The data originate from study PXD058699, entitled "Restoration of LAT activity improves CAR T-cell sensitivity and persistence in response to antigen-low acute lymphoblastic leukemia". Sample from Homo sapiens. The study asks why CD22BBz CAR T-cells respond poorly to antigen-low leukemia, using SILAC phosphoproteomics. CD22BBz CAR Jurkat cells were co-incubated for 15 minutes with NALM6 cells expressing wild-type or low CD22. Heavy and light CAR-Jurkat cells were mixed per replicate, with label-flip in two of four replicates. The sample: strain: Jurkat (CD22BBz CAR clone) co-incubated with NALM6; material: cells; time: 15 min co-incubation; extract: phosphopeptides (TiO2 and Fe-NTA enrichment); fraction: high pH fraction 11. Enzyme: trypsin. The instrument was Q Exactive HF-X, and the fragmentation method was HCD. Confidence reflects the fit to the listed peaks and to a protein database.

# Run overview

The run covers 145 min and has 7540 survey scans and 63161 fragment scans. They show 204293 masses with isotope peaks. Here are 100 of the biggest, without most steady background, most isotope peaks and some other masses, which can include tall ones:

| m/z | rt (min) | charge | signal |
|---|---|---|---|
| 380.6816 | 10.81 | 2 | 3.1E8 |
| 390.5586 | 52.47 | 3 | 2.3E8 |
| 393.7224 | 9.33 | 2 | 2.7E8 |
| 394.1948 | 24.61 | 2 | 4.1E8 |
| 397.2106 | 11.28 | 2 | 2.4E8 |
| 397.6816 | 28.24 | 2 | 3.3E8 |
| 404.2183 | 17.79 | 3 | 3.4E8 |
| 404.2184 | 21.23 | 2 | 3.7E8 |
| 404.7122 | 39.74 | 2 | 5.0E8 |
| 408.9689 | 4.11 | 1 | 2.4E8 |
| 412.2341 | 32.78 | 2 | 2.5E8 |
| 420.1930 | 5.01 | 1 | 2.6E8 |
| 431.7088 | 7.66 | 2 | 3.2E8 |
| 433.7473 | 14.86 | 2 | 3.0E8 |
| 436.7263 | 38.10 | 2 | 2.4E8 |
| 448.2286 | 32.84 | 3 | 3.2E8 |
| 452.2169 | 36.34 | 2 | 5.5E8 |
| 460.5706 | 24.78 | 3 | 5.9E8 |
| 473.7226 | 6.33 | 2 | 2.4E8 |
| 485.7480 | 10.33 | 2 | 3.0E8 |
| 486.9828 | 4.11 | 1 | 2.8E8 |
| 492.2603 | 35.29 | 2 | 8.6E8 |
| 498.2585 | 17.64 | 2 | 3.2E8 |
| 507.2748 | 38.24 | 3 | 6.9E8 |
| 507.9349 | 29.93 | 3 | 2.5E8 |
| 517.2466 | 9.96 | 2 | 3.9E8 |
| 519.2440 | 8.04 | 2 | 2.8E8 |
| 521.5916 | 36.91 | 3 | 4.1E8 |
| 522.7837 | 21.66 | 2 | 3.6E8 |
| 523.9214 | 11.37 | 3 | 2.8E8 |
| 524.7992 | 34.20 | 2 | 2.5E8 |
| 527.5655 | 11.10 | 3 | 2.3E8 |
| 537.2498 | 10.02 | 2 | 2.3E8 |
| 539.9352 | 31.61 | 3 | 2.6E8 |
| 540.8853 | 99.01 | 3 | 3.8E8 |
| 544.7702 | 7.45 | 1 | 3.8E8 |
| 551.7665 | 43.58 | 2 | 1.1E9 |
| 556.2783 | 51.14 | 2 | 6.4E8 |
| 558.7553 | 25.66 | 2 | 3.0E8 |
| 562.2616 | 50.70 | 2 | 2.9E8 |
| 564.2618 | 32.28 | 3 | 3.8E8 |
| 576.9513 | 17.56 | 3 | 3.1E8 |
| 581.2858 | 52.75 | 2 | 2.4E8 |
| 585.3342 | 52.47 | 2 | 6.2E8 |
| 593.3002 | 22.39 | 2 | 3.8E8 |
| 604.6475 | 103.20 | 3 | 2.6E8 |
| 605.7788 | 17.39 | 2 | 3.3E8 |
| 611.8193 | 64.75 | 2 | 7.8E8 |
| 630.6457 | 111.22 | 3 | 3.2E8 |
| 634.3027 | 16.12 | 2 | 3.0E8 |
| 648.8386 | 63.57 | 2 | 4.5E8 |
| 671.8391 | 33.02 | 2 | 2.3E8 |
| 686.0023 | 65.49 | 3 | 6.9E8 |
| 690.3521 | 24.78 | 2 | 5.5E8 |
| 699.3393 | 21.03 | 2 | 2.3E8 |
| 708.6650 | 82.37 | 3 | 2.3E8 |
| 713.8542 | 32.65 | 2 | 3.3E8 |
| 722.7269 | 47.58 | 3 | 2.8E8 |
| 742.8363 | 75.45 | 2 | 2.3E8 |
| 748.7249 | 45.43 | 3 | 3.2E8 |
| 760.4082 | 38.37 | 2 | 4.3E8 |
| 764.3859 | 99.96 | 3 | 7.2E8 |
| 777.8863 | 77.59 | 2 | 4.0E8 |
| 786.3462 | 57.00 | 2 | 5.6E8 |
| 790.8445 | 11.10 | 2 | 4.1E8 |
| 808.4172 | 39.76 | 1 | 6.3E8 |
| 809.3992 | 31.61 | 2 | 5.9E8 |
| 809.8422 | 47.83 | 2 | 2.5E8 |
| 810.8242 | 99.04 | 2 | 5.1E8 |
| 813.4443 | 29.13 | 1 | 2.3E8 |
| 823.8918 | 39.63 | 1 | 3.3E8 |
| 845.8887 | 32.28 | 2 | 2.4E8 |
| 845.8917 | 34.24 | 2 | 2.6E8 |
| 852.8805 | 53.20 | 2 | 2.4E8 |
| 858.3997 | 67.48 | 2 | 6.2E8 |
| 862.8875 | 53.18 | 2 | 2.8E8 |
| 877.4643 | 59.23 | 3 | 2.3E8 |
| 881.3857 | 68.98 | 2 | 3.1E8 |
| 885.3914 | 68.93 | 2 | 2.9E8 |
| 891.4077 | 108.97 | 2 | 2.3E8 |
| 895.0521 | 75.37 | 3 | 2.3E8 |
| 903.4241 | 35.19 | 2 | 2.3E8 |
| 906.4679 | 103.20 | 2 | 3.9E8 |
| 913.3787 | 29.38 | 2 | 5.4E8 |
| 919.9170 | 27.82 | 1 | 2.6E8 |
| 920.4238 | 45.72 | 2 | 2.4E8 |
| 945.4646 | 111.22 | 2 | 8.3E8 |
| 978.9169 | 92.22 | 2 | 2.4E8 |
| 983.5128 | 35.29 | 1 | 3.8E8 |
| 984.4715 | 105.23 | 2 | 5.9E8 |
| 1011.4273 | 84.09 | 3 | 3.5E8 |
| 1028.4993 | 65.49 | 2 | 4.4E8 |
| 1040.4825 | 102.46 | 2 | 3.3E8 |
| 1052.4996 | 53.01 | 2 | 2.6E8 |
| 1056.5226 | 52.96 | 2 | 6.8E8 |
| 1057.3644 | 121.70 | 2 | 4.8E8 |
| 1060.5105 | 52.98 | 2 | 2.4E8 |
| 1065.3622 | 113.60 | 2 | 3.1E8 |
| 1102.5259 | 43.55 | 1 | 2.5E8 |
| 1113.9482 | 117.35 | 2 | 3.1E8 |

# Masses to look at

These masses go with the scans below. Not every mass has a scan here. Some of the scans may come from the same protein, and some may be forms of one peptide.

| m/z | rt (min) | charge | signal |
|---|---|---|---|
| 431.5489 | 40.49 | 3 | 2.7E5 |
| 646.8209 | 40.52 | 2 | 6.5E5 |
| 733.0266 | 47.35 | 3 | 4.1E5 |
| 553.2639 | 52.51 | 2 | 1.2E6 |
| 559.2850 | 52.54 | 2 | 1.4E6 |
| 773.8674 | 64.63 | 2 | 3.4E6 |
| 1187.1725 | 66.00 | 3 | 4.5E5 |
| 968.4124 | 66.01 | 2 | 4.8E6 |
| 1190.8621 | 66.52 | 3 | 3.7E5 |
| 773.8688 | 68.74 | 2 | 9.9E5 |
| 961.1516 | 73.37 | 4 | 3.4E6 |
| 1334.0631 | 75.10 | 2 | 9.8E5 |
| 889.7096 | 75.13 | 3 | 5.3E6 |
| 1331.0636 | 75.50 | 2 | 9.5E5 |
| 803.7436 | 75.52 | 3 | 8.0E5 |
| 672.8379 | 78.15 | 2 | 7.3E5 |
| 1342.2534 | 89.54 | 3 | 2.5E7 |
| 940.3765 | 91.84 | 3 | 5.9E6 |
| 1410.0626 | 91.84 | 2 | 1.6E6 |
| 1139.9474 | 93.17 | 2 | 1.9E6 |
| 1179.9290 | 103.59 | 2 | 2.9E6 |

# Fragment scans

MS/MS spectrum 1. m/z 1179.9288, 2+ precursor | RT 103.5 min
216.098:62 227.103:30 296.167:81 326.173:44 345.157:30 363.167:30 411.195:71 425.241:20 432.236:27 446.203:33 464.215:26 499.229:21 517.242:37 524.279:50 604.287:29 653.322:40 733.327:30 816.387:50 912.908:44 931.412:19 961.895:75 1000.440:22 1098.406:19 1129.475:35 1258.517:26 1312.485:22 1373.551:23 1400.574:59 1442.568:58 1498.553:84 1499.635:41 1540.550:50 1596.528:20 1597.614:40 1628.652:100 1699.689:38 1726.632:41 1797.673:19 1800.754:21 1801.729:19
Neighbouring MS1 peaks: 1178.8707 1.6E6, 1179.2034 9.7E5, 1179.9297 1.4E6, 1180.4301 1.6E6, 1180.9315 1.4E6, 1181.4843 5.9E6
Peak annotations: 296.17 y2, 411.20 y3, 524.28 y4, 653.32 y5, 816.39 y6, 931.41 y7, 1098.41 y8, 216.10 b2, 363.17 b3, 464.22 b4, 1000.44 y8-H3PO4, 1129.48 y9-H3PO4, 1258.52 y10-H3PO4, 1373.55 y11-H3PO4, 1540.55 y12-H3PO4, 1726.63 y13-H3PO4, 1797.67 y14-H3PO4, 345.16 b3-H2O, 446.20 b4-H2O, 517.24 b5-H2O
Ranking:
1) NTFTAWS[+79.9663]DEES[+79.9663]DYEIDDR[+6.0201] | high

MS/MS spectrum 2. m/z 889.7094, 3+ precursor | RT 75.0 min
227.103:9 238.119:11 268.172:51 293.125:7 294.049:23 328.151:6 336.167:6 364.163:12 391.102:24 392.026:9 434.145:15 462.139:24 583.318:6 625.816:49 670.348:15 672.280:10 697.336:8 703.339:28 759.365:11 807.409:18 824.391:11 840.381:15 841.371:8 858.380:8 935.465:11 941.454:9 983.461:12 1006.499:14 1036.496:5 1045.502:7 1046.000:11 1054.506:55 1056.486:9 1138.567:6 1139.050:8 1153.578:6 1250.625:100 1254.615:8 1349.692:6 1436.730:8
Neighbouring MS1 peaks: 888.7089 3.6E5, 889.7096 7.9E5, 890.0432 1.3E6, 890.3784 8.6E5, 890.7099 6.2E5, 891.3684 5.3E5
Peak annotations: 268.17 y2, 583.32 y5, 670.35 y6, 807.41 y7, 935.47 y8, 1006.50 y9, 1153.58 y10, 1250.63 y11, 625.82 y11 2+, 1349.69 y12, 1436.73 y13, 941.45 y17 2+, 1054.51 y19 2+, 759.37 y21 3+, 392.03 b3, 1045.50 y19-H2O 2+, 1046.00 y19-NH3 2+, 294.05 b3-H3PO4, 391.10 b4-H3PO4, 462.14 b5-H3PO4, 227.10 internal PE, 328.15 internal PET, 672.28 internal PETTNE
Ranking:
1) S[+79.9663]GS[+79.9663]PAPETTNESVPFAQHSSLDSR[+6.0201] | high

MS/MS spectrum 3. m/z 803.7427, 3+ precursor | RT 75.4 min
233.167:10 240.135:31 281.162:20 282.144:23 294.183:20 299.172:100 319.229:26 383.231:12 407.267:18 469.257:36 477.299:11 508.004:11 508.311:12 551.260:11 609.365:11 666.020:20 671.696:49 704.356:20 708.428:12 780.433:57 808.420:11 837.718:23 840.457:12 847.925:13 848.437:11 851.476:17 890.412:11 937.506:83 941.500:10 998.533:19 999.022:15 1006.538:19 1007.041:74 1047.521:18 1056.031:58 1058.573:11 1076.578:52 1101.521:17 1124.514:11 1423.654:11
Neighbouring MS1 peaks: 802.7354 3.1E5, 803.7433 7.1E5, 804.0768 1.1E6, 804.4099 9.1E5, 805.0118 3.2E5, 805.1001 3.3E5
Peak annotations: 319.23 y3, 477.30 y5, 840.46 y8, 937.51 y9, 469.26 y9 2+, 1056.03 y20 2+, 704.36 y20 3+, 299.17 b3, 1006.54 y10-H3PO4, 1007.04 y20-H3PO4 2+, 1047.52 y20-NH3 2+, 281.16 b3-H2O, 282.14 b3-NH3, 240.14 internal APA, 294.18 internal PPV, 407.27 internal LPPV, 508.31 internal PPVLT, 609.37 internal PPVLTT
Ranking:
1) NALPPVLTTVNGQS[+79.9663]PPEHSAPAK[+4.0251] | fairly high

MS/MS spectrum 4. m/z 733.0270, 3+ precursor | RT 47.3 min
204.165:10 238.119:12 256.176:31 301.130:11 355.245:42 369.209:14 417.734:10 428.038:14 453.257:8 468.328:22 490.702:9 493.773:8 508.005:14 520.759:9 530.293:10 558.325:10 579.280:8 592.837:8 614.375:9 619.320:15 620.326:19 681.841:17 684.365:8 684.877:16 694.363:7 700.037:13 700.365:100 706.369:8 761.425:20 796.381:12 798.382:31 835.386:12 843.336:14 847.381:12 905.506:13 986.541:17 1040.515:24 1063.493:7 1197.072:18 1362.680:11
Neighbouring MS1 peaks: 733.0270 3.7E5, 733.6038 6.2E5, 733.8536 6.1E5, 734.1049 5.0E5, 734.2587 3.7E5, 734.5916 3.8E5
Peak annotations: 1040.52 y9, 520.76 y9 2+, 1362.68 y13, 681.84 y13 2+, 835.39 b6, 579.28 b10 2+, 369.21 b6-H3PO4 2+, 417.73 b7-H3PO4 2+, 530.29 b10-H3PO4 2+, 700.37 parent-H3PO4 3+
Ranking:
1) R[+6.0201]AT[+79.9663]R[+6.0201]EEPPGAPFAENTAER[+6.0201] | low

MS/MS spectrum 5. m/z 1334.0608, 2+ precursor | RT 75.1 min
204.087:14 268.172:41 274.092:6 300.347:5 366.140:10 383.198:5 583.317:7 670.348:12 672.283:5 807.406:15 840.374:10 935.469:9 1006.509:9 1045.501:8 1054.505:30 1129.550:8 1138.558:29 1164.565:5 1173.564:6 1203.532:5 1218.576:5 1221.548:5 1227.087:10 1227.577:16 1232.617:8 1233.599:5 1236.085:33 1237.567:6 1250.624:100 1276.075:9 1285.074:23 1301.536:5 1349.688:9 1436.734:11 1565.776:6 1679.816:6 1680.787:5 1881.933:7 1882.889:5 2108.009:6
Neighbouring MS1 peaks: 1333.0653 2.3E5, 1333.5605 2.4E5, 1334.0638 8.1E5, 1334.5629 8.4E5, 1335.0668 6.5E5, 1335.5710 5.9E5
Same neutral mass as scan 2, in a different charge state and at about the same time. The peaks in common include that scan's y6, y7, y8, y9, y11, y12, y13 and y19 2+.
Peak annotations: 268.17 y2, 383.20 y3, 583.32 y5, 670.35 y6, 807.41 y7, 935.47 y8, 1006.51 y9, 1250.62 y11, 1349.69 y12, 1436.73 y13, 1565.78 y14, 1679.82 y15, 1881.93 y17, 2108.01 y19, 1054.51 y19 2+, 1138.56 y21 2+, 1232.62 y11-H2O, 1233.60 y11-NH3, 1045.50 y19-H2O 2+, 1129.55 y21-H2O 2+, 1285.07 parent-H3PO4 2+, 672.28 internal PETTNE
Ranking:
1) S[+79.9663]GS[+79.9663]PAPETTNESVPFAQHSSLDSR[+6.0201] | high

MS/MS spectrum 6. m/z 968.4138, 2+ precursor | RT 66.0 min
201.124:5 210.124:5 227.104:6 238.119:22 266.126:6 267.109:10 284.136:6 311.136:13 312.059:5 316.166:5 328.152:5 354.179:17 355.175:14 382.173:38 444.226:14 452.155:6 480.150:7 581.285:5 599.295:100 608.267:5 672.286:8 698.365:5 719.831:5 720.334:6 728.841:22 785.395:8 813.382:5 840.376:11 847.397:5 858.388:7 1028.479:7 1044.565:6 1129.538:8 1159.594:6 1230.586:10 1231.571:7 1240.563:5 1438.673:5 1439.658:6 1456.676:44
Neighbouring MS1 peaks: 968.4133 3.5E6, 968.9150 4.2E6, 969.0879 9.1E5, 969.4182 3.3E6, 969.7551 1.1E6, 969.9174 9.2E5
Peak annotations: 284.14 y2, 355.18 y3, 599.30 y5, 698.37 y6, 785.40 y7, 1028.48 y9, 1129.54 y10, 1230.59 y11, 1456.68 y13, 728.84 y13 2+, 312.06 b3, 480.15 b5, 266.13 y2-H2O, 267.11 y2-NH3, 1438.67 y13-H2O, 1439.66 y13-NH3, 719.83 y13-H2O 2+, 720.33 y13-NH3 2+, 847.40 y16-H3PO4 2+, 311.14 b4-H3PO4, 382.17 b5-H3PO4, 608.27 b7-H3PO4, 452.16 a5, 227.10 internal PE, 316.17 internal PFA, 328.15 internal PET, 444.23 internal PFAQ, 672.29 internal PETTNE
Ranking:
1) SGS[+79.9663]PAPETTNESVPFAQH | high

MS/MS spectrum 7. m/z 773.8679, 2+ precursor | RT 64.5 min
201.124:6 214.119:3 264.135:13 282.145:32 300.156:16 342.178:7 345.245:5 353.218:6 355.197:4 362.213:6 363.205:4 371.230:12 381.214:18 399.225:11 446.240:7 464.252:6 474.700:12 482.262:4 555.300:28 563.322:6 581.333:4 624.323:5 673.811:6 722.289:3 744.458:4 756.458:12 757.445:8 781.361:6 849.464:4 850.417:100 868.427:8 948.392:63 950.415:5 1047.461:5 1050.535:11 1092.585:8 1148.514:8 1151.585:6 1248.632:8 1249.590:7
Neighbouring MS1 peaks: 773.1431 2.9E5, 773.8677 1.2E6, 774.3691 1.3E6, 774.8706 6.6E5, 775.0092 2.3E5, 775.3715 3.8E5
Peak annotations: 555.30 y4, 722.29 y5, 948.39 y7, 474.70 y7 2+, 1047.46 y8, 1148.51 y9, 673.81 y11 2+, 201.12 b2, 399.23 b4, 624.32 y5-H3PO4, 850.42 y7-H3PO4, 1050.54 y9-H3PO4, 1151.59 y10-H3PO4, 1248.63 y11-H3PO4, 381.21 b4-H2O, 482.26 b5-H2O, 581.33 b6-H2O, 371.23 a4, 282.15 internal PTT-H2O, 300.16 internal PTT
Ranking:
1) SLPTTVPES[+79.9663]PNYR[+6.0201] | high

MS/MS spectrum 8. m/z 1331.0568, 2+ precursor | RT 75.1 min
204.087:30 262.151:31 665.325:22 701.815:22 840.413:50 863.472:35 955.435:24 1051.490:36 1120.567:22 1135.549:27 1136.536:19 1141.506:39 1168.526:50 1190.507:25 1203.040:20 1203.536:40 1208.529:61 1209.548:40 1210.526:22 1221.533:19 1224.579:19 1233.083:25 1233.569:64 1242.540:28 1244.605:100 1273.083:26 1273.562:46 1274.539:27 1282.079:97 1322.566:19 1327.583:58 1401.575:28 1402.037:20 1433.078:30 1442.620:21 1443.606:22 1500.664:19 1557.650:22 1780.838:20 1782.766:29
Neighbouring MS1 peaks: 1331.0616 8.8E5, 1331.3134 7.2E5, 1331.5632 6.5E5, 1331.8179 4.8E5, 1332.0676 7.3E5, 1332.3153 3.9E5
Compared with scan 5, this peptide measures about 6.01 Da lighter. Moved by the same mass, divided by the ion's charge: that scan's y11 to 1244.61, y19 2+ to 1051.49, y21 2+ to 1135.55.
Peak annotations: 262.15 y2, 1244.61 y11, 1051.49 y19 2+, 1135.55 y21 2+, 1210.53 y22-NH3 2+, 1282.08 parent-H3PO4 2+
Ranking:
1) S[+79.9663]GS[+79.9663]PAPETTNESVPFAQHSSLDSR | low

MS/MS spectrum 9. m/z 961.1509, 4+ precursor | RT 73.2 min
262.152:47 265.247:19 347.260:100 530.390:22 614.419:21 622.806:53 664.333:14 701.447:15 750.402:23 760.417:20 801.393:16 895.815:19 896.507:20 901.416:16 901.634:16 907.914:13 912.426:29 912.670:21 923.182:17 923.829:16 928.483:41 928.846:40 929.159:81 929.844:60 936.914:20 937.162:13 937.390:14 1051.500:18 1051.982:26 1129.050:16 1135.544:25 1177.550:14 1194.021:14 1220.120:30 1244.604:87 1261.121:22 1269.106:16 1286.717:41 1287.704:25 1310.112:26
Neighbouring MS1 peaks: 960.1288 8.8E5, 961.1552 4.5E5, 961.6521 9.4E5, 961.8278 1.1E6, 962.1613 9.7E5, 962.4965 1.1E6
Peak annotations: 262.15 y2, 664.33 y6, 801.39 y7, 1244.60 y11, 622.81 y11 2+, 1051.50 y19 2+, 1135.54 y21 2+, 912.43 y8-NH3
Ranking:
1) TS[+79.9663]PRPAS[+79.9663]PARS[+79.9663]GS[+79.9663]PAPETTNESVPFAQHSSLDSR | very low
2) T[+79.9663]S[+79.9663]PRPAS[+79.9663]PARSGS[+79.9663]PAPETTNESVPFAQHSSLDSR | very low

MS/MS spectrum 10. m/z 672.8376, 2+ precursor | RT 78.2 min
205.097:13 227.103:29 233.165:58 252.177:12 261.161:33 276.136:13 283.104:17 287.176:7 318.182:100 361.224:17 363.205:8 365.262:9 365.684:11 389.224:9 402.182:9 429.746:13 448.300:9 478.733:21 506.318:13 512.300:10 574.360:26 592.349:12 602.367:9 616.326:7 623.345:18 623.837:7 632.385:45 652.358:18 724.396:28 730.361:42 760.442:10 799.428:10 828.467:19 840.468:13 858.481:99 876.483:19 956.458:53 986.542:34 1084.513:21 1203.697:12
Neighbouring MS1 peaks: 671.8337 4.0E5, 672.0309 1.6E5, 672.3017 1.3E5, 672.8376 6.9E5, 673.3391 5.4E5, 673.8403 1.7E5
Peak annotations: 252.18 y2, 365.26 y3, 730.36 y6, 365.68 y6 2+, 956.46 y8, 478.73 y8 2+, 1084.51 y10, 261.16 b2, 318.18 b3, 389.22 b4, 448.30 y4-H3PO4, 632.39 y6-H3PO4, 858.48 y8-H3PO4, 429.75 y8-H3PO4 2+, 986.54 y10-H3PO4, 233.17 a2, 361.22 a4, 205.10 internal FG, 227.10 internal PE, 276.14 internal FGA
Ranking:
1) LFGAPEPST[+79.9663]IAR[+6.0201] | medium
2) LFGAPEPS[+79.9663]TIAR[+6.0201] | very low

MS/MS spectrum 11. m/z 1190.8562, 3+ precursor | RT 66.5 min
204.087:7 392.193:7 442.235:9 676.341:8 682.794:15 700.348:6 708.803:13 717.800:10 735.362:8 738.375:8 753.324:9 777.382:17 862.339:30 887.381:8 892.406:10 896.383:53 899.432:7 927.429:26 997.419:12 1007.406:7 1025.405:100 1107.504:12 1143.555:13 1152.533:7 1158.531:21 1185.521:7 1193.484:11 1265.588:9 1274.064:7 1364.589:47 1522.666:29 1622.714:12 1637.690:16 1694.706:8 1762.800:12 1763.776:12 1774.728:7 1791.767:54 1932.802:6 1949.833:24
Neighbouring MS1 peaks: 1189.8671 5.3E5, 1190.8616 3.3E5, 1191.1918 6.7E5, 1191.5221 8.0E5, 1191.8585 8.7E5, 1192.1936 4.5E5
Peak annotations: 442.24 y4, 676.34 y6, 777.38 y7, 892.41 y8, 1107.50 y10, 1364.59 y12, 682.79 y12 2+, 1522.67 y14, 862.34 b8, 1025.41 b9, 1193.48 b11, 1622.71 b16, 1152.53 b24 2+, 887.38 y17-NH3 2+, 927.43 b9-H3PO4, 1007.41 b9-H2O, 717.80 b14-H2O 2+, 753.32 b15-H2O 2+, 1762.80 b18-H2O, 1763.78 b18-NH3
Ranking:
1) R[+6.0201]SSS[+79.9663]DTAAYPAGTTAVGTPGNGTPC[+57.0215]SQDTSFSSSR[+6.0201] | very low
2) R[+6.0201]SS[+79.9663]SDTAAYPAGTTAVGTPGNGTPC[+57.0215]SQDTSFSSSR[+6.0201] | very low
3) R[+6.0201]S[+79.9663]SSDTAAYPAGTTAVGTPGNGTPC[+57.0215]SQDTSFSSSR[+6.0201] | very low
4) R[+6.0201]SSSDT[+79.9663]AAYPAGTTAVGTPGNGTPC[+57.0215]SQDTSFSSSR[+6.0201] | very low

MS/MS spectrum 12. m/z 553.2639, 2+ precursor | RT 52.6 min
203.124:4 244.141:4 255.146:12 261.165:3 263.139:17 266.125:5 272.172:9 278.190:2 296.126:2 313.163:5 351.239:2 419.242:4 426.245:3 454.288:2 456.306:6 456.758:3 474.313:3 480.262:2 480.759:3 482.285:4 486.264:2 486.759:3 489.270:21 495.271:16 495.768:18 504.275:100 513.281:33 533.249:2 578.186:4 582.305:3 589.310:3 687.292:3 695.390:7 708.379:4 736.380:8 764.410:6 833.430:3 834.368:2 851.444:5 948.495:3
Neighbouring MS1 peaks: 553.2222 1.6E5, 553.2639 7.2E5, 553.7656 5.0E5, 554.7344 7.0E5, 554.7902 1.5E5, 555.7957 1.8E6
Peak annotations: 272.17 y2, 419.24 y3, 582.31 y4, 695.39 y5, 244.14 b2, 687.29 b5, 834.37 b6, 255.15 y2-NH3, 764.41 y6-H3PO4, 851.44 y7-H3PO4, 313.16 b3-H3PO4, 426.25 b4-H3PO4, 589.31 b5-H3PO4, 736.38 b6-H3PO4, 833.43 b7-H3PO4, 504.28 parent-H3PO4 2+
Ranking:
1) RSS[+79.9663]LYFPR | fairly high

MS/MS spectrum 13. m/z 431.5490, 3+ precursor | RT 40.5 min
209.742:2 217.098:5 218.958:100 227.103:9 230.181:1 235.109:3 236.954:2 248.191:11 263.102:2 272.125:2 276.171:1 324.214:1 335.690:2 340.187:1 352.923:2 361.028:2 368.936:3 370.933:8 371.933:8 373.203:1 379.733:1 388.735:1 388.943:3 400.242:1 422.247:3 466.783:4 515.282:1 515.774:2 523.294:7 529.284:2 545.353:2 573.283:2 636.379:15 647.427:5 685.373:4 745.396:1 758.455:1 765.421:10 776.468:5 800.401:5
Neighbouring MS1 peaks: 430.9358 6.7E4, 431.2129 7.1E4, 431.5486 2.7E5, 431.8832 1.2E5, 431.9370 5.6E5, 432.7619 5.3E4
Peak annotations: 248.19 y2, 745.40 y6, 373.20 y6 2+, 515.77 y9 2+, 573.28 y10 2+, 263.10 b2, 230.18 y2-H2O, 335.69 y5-H2O 2+, 647.43 y6-H3PO4, 324.21 y6-H3PO4 2+, 776.47 y7-H3PO4, 388.74 y7-H3PO4 2+, 466.78 y9-H3PO4 2+, 235.11 a2
Ranking:
1) FDGVEGPR[+6.0201]T[+79.9663]PK[+4.0251] | high

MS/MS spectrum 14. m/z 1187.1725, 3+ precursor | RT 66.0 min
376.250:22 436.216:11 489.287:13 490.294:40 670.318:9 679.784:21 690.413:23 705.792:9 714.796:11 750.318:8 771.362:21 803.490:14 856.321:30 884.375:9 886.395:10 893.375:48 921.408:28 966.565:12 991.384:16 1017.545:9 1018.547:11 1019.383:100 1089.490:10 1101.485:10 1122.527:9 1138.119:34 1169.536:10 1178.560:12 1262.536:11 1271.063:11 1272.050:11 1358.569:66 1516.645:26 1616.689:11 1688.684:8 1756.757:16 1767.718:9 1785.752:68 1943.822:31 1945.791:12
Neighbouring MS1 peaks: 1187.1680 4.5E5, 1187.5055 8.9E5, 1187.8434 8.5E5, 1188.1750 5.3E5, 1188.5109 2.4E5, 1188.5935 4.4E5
Peak annotations: 436.22 y4, 670.32 y6, 771.36 y7, 886.40 y8, 1101.49 y10, 1358.57 y12, 679.78 y12 2+, 1516.65 y14, 1688.68 y16, 1785.75 y17, 893.38 y17 2+, 1943.82 y19, 1271.06 y26 2+, 856.32 b8, 1019.38 b9, 1616.69 b16, 1767.72 y17-H2O, 884.38 y17-H2O 2+, 1262.54 y26-NH3 2+, 921.41 b9-H3PO4, 1089.49 b11-H3PO4, 714.80 b14-H2O 2+, 750.32 b15-H2O 2+, 1756.76 b18-H2O
Ranking:
1) RSS[+79.9663]SDTAAYPAGTTAVGTPGN[+0.9840]GTPC[+57.0215]SQDTSFSSSR | fairly high

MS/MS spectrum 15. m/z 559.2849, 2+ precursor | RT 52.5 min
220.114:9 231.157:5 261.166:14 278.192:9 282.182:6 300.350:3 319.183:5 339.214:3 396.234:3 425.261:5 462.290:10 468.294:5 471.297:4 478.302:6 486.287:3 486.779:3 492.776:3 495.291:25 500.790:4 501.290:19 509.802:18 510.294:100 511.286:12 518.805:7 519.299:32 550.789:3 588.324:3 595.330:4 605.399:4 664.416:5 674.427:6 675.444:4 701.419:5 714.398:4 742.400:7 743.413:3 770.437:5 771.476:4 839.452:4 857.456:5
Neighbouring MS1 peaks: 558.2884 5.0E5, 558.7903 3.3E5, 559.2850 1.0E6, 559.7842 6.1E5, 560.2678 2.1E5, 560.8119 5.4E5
Peak annotations: 278.19 y2, 425.26 y3, 588.32 y4, 701.42 y5, 261.17 y2-NH3, 770.44 y6-H3PO4, 857.46 y7-H3PO4, 319.18 b3-H3PO4, 595.33 b5-H3PO4, 742.40 b6-H3PO4, 839.45 b7-H3PO4, 510.29 parent-H3PO4 2+
Ranking:
1) R[+6.0201]SS[+79.9663]LYFPR[+6.0201] | medium
2) R[+6.0201]S[+79.9663]SLYFPR[+6.0201] | very low

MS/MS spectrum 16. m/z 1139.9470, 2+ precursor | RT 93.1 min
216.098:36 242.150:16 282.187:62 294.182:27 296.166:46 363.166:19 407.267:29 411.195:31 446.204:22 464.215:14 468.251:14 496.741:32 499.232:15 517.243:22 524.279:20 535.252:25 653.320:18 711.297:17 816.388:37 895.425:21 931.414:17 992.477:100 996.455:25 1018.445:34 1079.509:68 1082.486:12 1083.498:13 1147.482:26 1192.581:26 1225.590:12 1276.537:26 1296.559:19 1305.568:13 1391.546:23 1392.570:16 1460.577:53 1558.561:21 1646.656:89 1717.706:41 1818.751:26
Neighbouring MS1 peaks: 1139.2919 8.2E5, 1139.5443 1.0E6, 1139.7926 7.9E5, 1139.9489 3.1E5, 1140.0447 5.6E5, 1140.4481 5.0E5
Relative to scan 1, the neutral mass is about 79.96 Da lighter. Shared peaks include scan 1's b3, b4, y2, y3, y4, y5, y6 and y7. Moved by the same mass: scan 1's y8 to 1018.45.
Peak annotations: 296.17 y2, 411.20 y3, 524.28 y4, 653.32 y5, 816.39 y6, 931.41 y7, 1018.45 y8, 1147.48 y9, 1276.54 y10, 1391.55 y11, 1558.56 y12, 216.10 b2, 363.17 b3, 464.22 b4, 535.25 b5, 1460.58 y12-H3PO4, 1646.66 y13-H3PO4, 1717.71 y14-H3PO4, 1818.75 y15-H3PO4, 446.20 b4-H2O, 517.24 b5-H2O
Ranking:
1) NTFTAWS[+79.9663]DEESDYEIDDR[+6.0201] | high

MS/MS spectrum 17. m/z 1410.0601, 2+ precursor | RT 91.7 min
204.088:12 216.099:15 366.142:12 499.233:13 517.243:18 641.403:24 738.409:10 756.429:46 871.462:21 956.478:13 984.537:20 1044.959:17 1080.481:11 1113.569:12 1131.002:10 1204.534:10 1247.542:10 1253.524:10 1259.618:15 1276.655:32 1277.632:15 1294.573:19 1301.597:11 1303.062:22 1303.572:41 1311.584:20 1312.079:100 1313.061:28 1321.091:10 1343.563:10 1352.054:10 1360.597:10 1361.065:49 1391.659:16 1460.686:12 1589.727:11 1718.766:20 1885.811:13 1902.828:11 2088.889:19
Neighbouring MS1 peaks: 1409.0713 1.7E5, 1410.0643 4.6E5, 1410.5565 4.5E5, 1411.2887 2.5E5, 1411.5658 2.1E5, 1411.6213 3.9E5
Against scan 1, this peptide measures about 460.26 Da heavier. Recurring here: scan 1's b2. Shifted by that mass: scan 1's y2 to 756.43 (y6 here), y3 to 871.46 (y7 here), y4 to 984.54 (y8 here), y5 to 1113.57 (y9 here), y6 to 1276.66 (y10 here).
Peak annotations: 641.40 y5, 756.43 y6, 871.46 y7, 984.54 y8, 1113.57 y9, 1276.66 y10, 1391.66 y11, 216.10 b2, 738.41 y6-H2O, 1259.62 y10-NH3, 1460.69 y12-H3PO4, 1589.73 y13-H3PO4, 1718.77 y14-H3PO4, 1253.52 y20-H3PO4 2+, 517.24 b5-H3PO4, 1361.07 parent-H3PO4 2+
Ranking:
1) NTFT[+79.9663]AWSDEES[+79.9663]DYEIDDR[+6.0201]DVNK[+4.0251] | low
2) NTFTAWS[+79.9663]DEES[+79.9663]DYEIDDR[+6.0201]DVNK[+4.0251] | low

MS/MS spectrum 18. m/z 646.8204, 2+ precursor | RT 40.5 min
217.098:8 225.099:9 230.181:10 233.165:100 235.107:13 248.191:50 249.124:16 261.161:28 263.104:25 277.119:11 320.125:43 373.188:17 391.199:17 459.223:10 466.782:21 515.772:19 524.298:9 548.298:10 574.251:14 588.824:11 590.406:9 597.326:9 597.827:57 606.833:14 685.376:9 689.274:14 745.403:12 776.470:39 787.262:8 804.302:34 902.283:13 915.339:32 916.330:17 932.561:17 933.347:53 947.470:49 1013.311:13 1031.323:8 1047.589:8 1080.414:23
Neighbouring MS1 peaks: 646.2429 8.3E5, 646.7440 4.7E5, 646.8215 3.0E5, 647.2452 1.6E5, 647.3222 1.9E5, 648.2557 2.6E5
Same neutral mass as scan 13, in a different charge state and at about the same time. Recurring here: scan 13's b2, y2, y6 and y9 2+.
Peak annotations: 248.19 y2, 745.40 y6, 515.77 y9 2+, 263.10 b2, 320.13 b3, 230.18 y2-H2O, 590.41 y5-H3PO4, 776.47 y7-H3PO4, 932.56 y9-H3PO4, 466.78 y9-H3PO4 2+, 1047.59 y10-H3PO4, 524.30 y10-H3PO4 2+, 947.47 b9-H3PO4, 235.11 a2, 597.83 parent-H3PO4 2+
Ranking:
1) FDGVEGPR[+6.0201]T[+79.9663]PK[+4.0251] | high

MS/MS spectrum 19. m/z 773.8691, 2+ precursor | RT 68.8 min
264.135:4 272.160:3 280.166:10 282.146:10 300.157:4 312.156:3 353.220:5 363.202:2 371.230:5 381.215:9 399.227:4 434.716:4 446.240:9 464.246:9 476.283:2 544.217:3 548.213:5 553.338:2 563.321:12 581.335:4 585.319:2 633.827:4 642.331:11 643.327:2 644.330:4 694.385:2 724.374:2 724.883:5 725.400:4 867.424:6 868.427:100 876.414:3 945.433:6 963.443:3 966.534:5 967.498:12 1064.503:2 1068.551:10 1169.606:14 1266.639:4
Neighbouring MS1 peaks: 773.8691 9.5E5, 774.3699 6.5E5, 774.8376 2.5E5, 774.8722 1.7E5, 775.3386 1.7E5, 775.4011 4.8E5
Peak annotations: 642.33 y5, 868.43 y7, 434.72 y7 2+, 967.50 y8, 1068.55 y9, 1169.61 y10, 1266.64 y11, 633.83 y11 2+, 280.17 b3-H3PO4, 381.22 b4-H3PO4, 581.34 b6-H3PO4, 724.88 parent-H3PO4 2+, 282.15 internal PTT-H2O, 300.16 internal PTT, 399.23 internal PTTV
Ranking:
1) S[+79.9663]LPTTVPESPNYR[+6.0201] | high

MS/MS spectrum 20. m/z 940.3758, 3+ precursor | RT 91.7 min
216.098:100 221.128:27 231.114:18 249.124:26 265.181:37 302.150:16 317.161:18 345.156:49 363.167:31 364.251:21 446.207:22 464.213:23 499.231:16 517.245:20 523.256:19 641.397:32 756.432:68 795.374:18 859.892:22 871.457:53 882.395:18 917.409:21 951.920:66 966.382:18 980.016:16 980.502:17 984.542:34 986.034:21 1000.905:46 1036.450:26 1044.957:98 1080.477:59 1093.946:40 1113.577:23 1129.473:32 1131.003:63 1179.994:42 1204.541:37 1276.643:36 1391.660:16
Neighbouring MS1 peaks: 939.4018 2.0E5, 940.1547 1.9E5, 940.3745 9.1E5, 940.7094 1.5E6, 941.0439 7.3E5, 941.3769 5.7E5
Against scan 1, the neutral mass is about 460.26 Da heavier. Recurring here: scan 1's b2, b3 and b4. Shifted by that mass: scan 1's y2 to 756.43 (y6 here), y3 to 871.46 (y7 here), y4 to 984.54 (y8 here), y5 to 1113.58 (y9 here), y6 to 1276.64 (y10 here).
Peak annotations: 265.18 y2, 364.25 y3, 641.40 y5, 756.43 y6, 871.46 y7, 984.54 y8, 1113.58 y9, 1276.64 y10, 1391.66 y11, 966.38 y15 2+, 216.10 b2, 363.17 b3, 464.21 b4, 795.37 y13-H3PO4 2+, 859.89 y14-H3PO4 2+, 917.41 y15-H3PO4 2+, 1000.91 y16-H3PO4 2+, 1093.95 y17-H3PO4 2+, 1129.47 y18-H3PO4 2+, 1179.99 y19-H3PO4 2+, 345.16 b3-H2O, 446.21 b4-H2O, 517.25 b5-H2O, 221.13 internal TF-CO, 231.11 internal TF-H2O, 249.12 internal TF
Ranking:
1) NTFTAWS[+79.9663]DEES[+79.9663]DYEIDDR[+6.0201]DVNK[+4.0251] | high

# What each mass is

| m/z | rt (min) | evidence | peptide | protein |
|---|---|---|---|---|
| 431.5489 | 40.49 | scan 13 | FDGVEGPR[+6.0201]T[+79.9663]PK[+4.0251] | LARP1 |
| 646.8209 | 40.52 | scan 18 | FDGVEGPR[+6.0201]T[+79.9663]PK[+4.0251] | LARP1 |
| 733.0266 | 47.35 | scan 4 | R[+6.0201]AT[+79.9663]R[+6.0201]EEPPGAPFAENTAER[+6.0201] (uncertain) | SETD1A, if the peptide is right |
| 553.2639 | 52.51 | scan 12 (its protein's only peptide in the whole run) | RSS[+79.9663]LYFPR | FCHSD2 (rests on one peptide) |
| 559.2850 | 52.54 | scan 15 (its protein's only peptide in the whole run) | R[+6.0201]SS[+79.9663]LYFPR[+6.0201] (site uncertain) | FCHSD2 (rests on one peptide) |
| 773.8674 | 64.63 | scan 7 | SLPTTVPES[+79.9663]PNYR[+6.0201] | LARP1 |
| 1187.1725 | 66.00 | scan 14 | RSS[+79.9663]SDTAAYPAGTTAVGTPGN[+0.9840]GTPC[+57.0215]SQDTSFSSSR | SETD1A |
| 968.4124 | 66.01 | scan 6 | SGS[+79.9663]PAPETTNESVPFAQH | SETD1A |
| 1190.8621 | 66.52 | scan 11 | R[+6.0201]SSS[+79.9663]DTAAYPAGTTAVGTPGNGTPC[+57.0215]SQDTSFSSSR[+6.0201] (site uncertain) | SETD1A |
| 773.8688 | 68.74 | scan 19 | S[+79.9663]LPTTVPESPNYR[+6.0201] | LARP1 |
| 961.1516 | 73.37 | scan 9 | TS[+79.9663]PRPAS[+79.9663]PARS[+79.9663]GS[+79.9663]PAPETTNESVPFAQHSSLDSR (only a guess) | SETD1A, if the peptide is right |
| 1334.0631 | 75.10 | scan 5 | S[+79.9663]GS[+79.9663]PAPETTNESVPFAQHSSLDSR[+6.0201] | SETD1A |
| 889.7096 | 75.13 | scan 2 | S[+79.9663]GS[+79.9663]PAPETTNESVPFAQHSSLDSR[+6.0201] | SETD1A |
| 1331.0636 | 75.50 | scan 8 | S[+79.9663]GS[+79.9663]PAPETTNESVPFAQHSSLDSR (uncertain) | SETD1A, if the peptide is right |
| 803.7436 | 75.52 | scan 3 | NALPPVLTTVNGQS[+79.9663]PPEHSAPAK[+4.0251] | LARP1 |
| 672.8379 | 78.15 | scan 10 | LFGAPEPST[+79.9663]IAR[+6.0201] (site uncertain) | LARP1 |
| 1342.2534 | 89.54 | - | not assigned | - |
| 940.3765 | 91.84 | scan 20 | NTFTAWS[+79.9663]DEES[+79.9663]DYEIDDR[+6.0201]DVNK[+4.0251] | LARP1 |
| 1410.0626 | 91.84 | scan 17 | NTFT[+79.9663]AWSDEES[+79.9663]DYEIDDR[+6.0201]DVNK[+4.0251] (site uncertain) | LARP1 |
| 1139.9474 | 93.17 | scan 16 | NTFTAWS[+79.9663]DEESDYEIDDR[+6.0201] | LARP1 |
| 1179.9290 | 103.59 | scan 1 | NTFTAWS[+79.9663]DEES[+79.9663]DYEIDDR[+6.0201] | LARP1 |

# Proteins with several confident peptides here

- Scans 1, 3, 7, 10, 13, 16, 17, 18, 19 and 20: 6 peptides of La-related protein 1 (LARP1, Q6PKG0). These scans cover residues 130-152, 368-378, 621-642 and 754-778 of its 1096 residues.
- Scans 2, 5, 6, 11 and 14: 3 peptides of Histone-lysine N-methyltransferase SETD1A (SETD1A, O15047). These scans cover residues 219-253 and 468-491 of its 1707 residues. Scans 4, 8 and 9 may belong here too.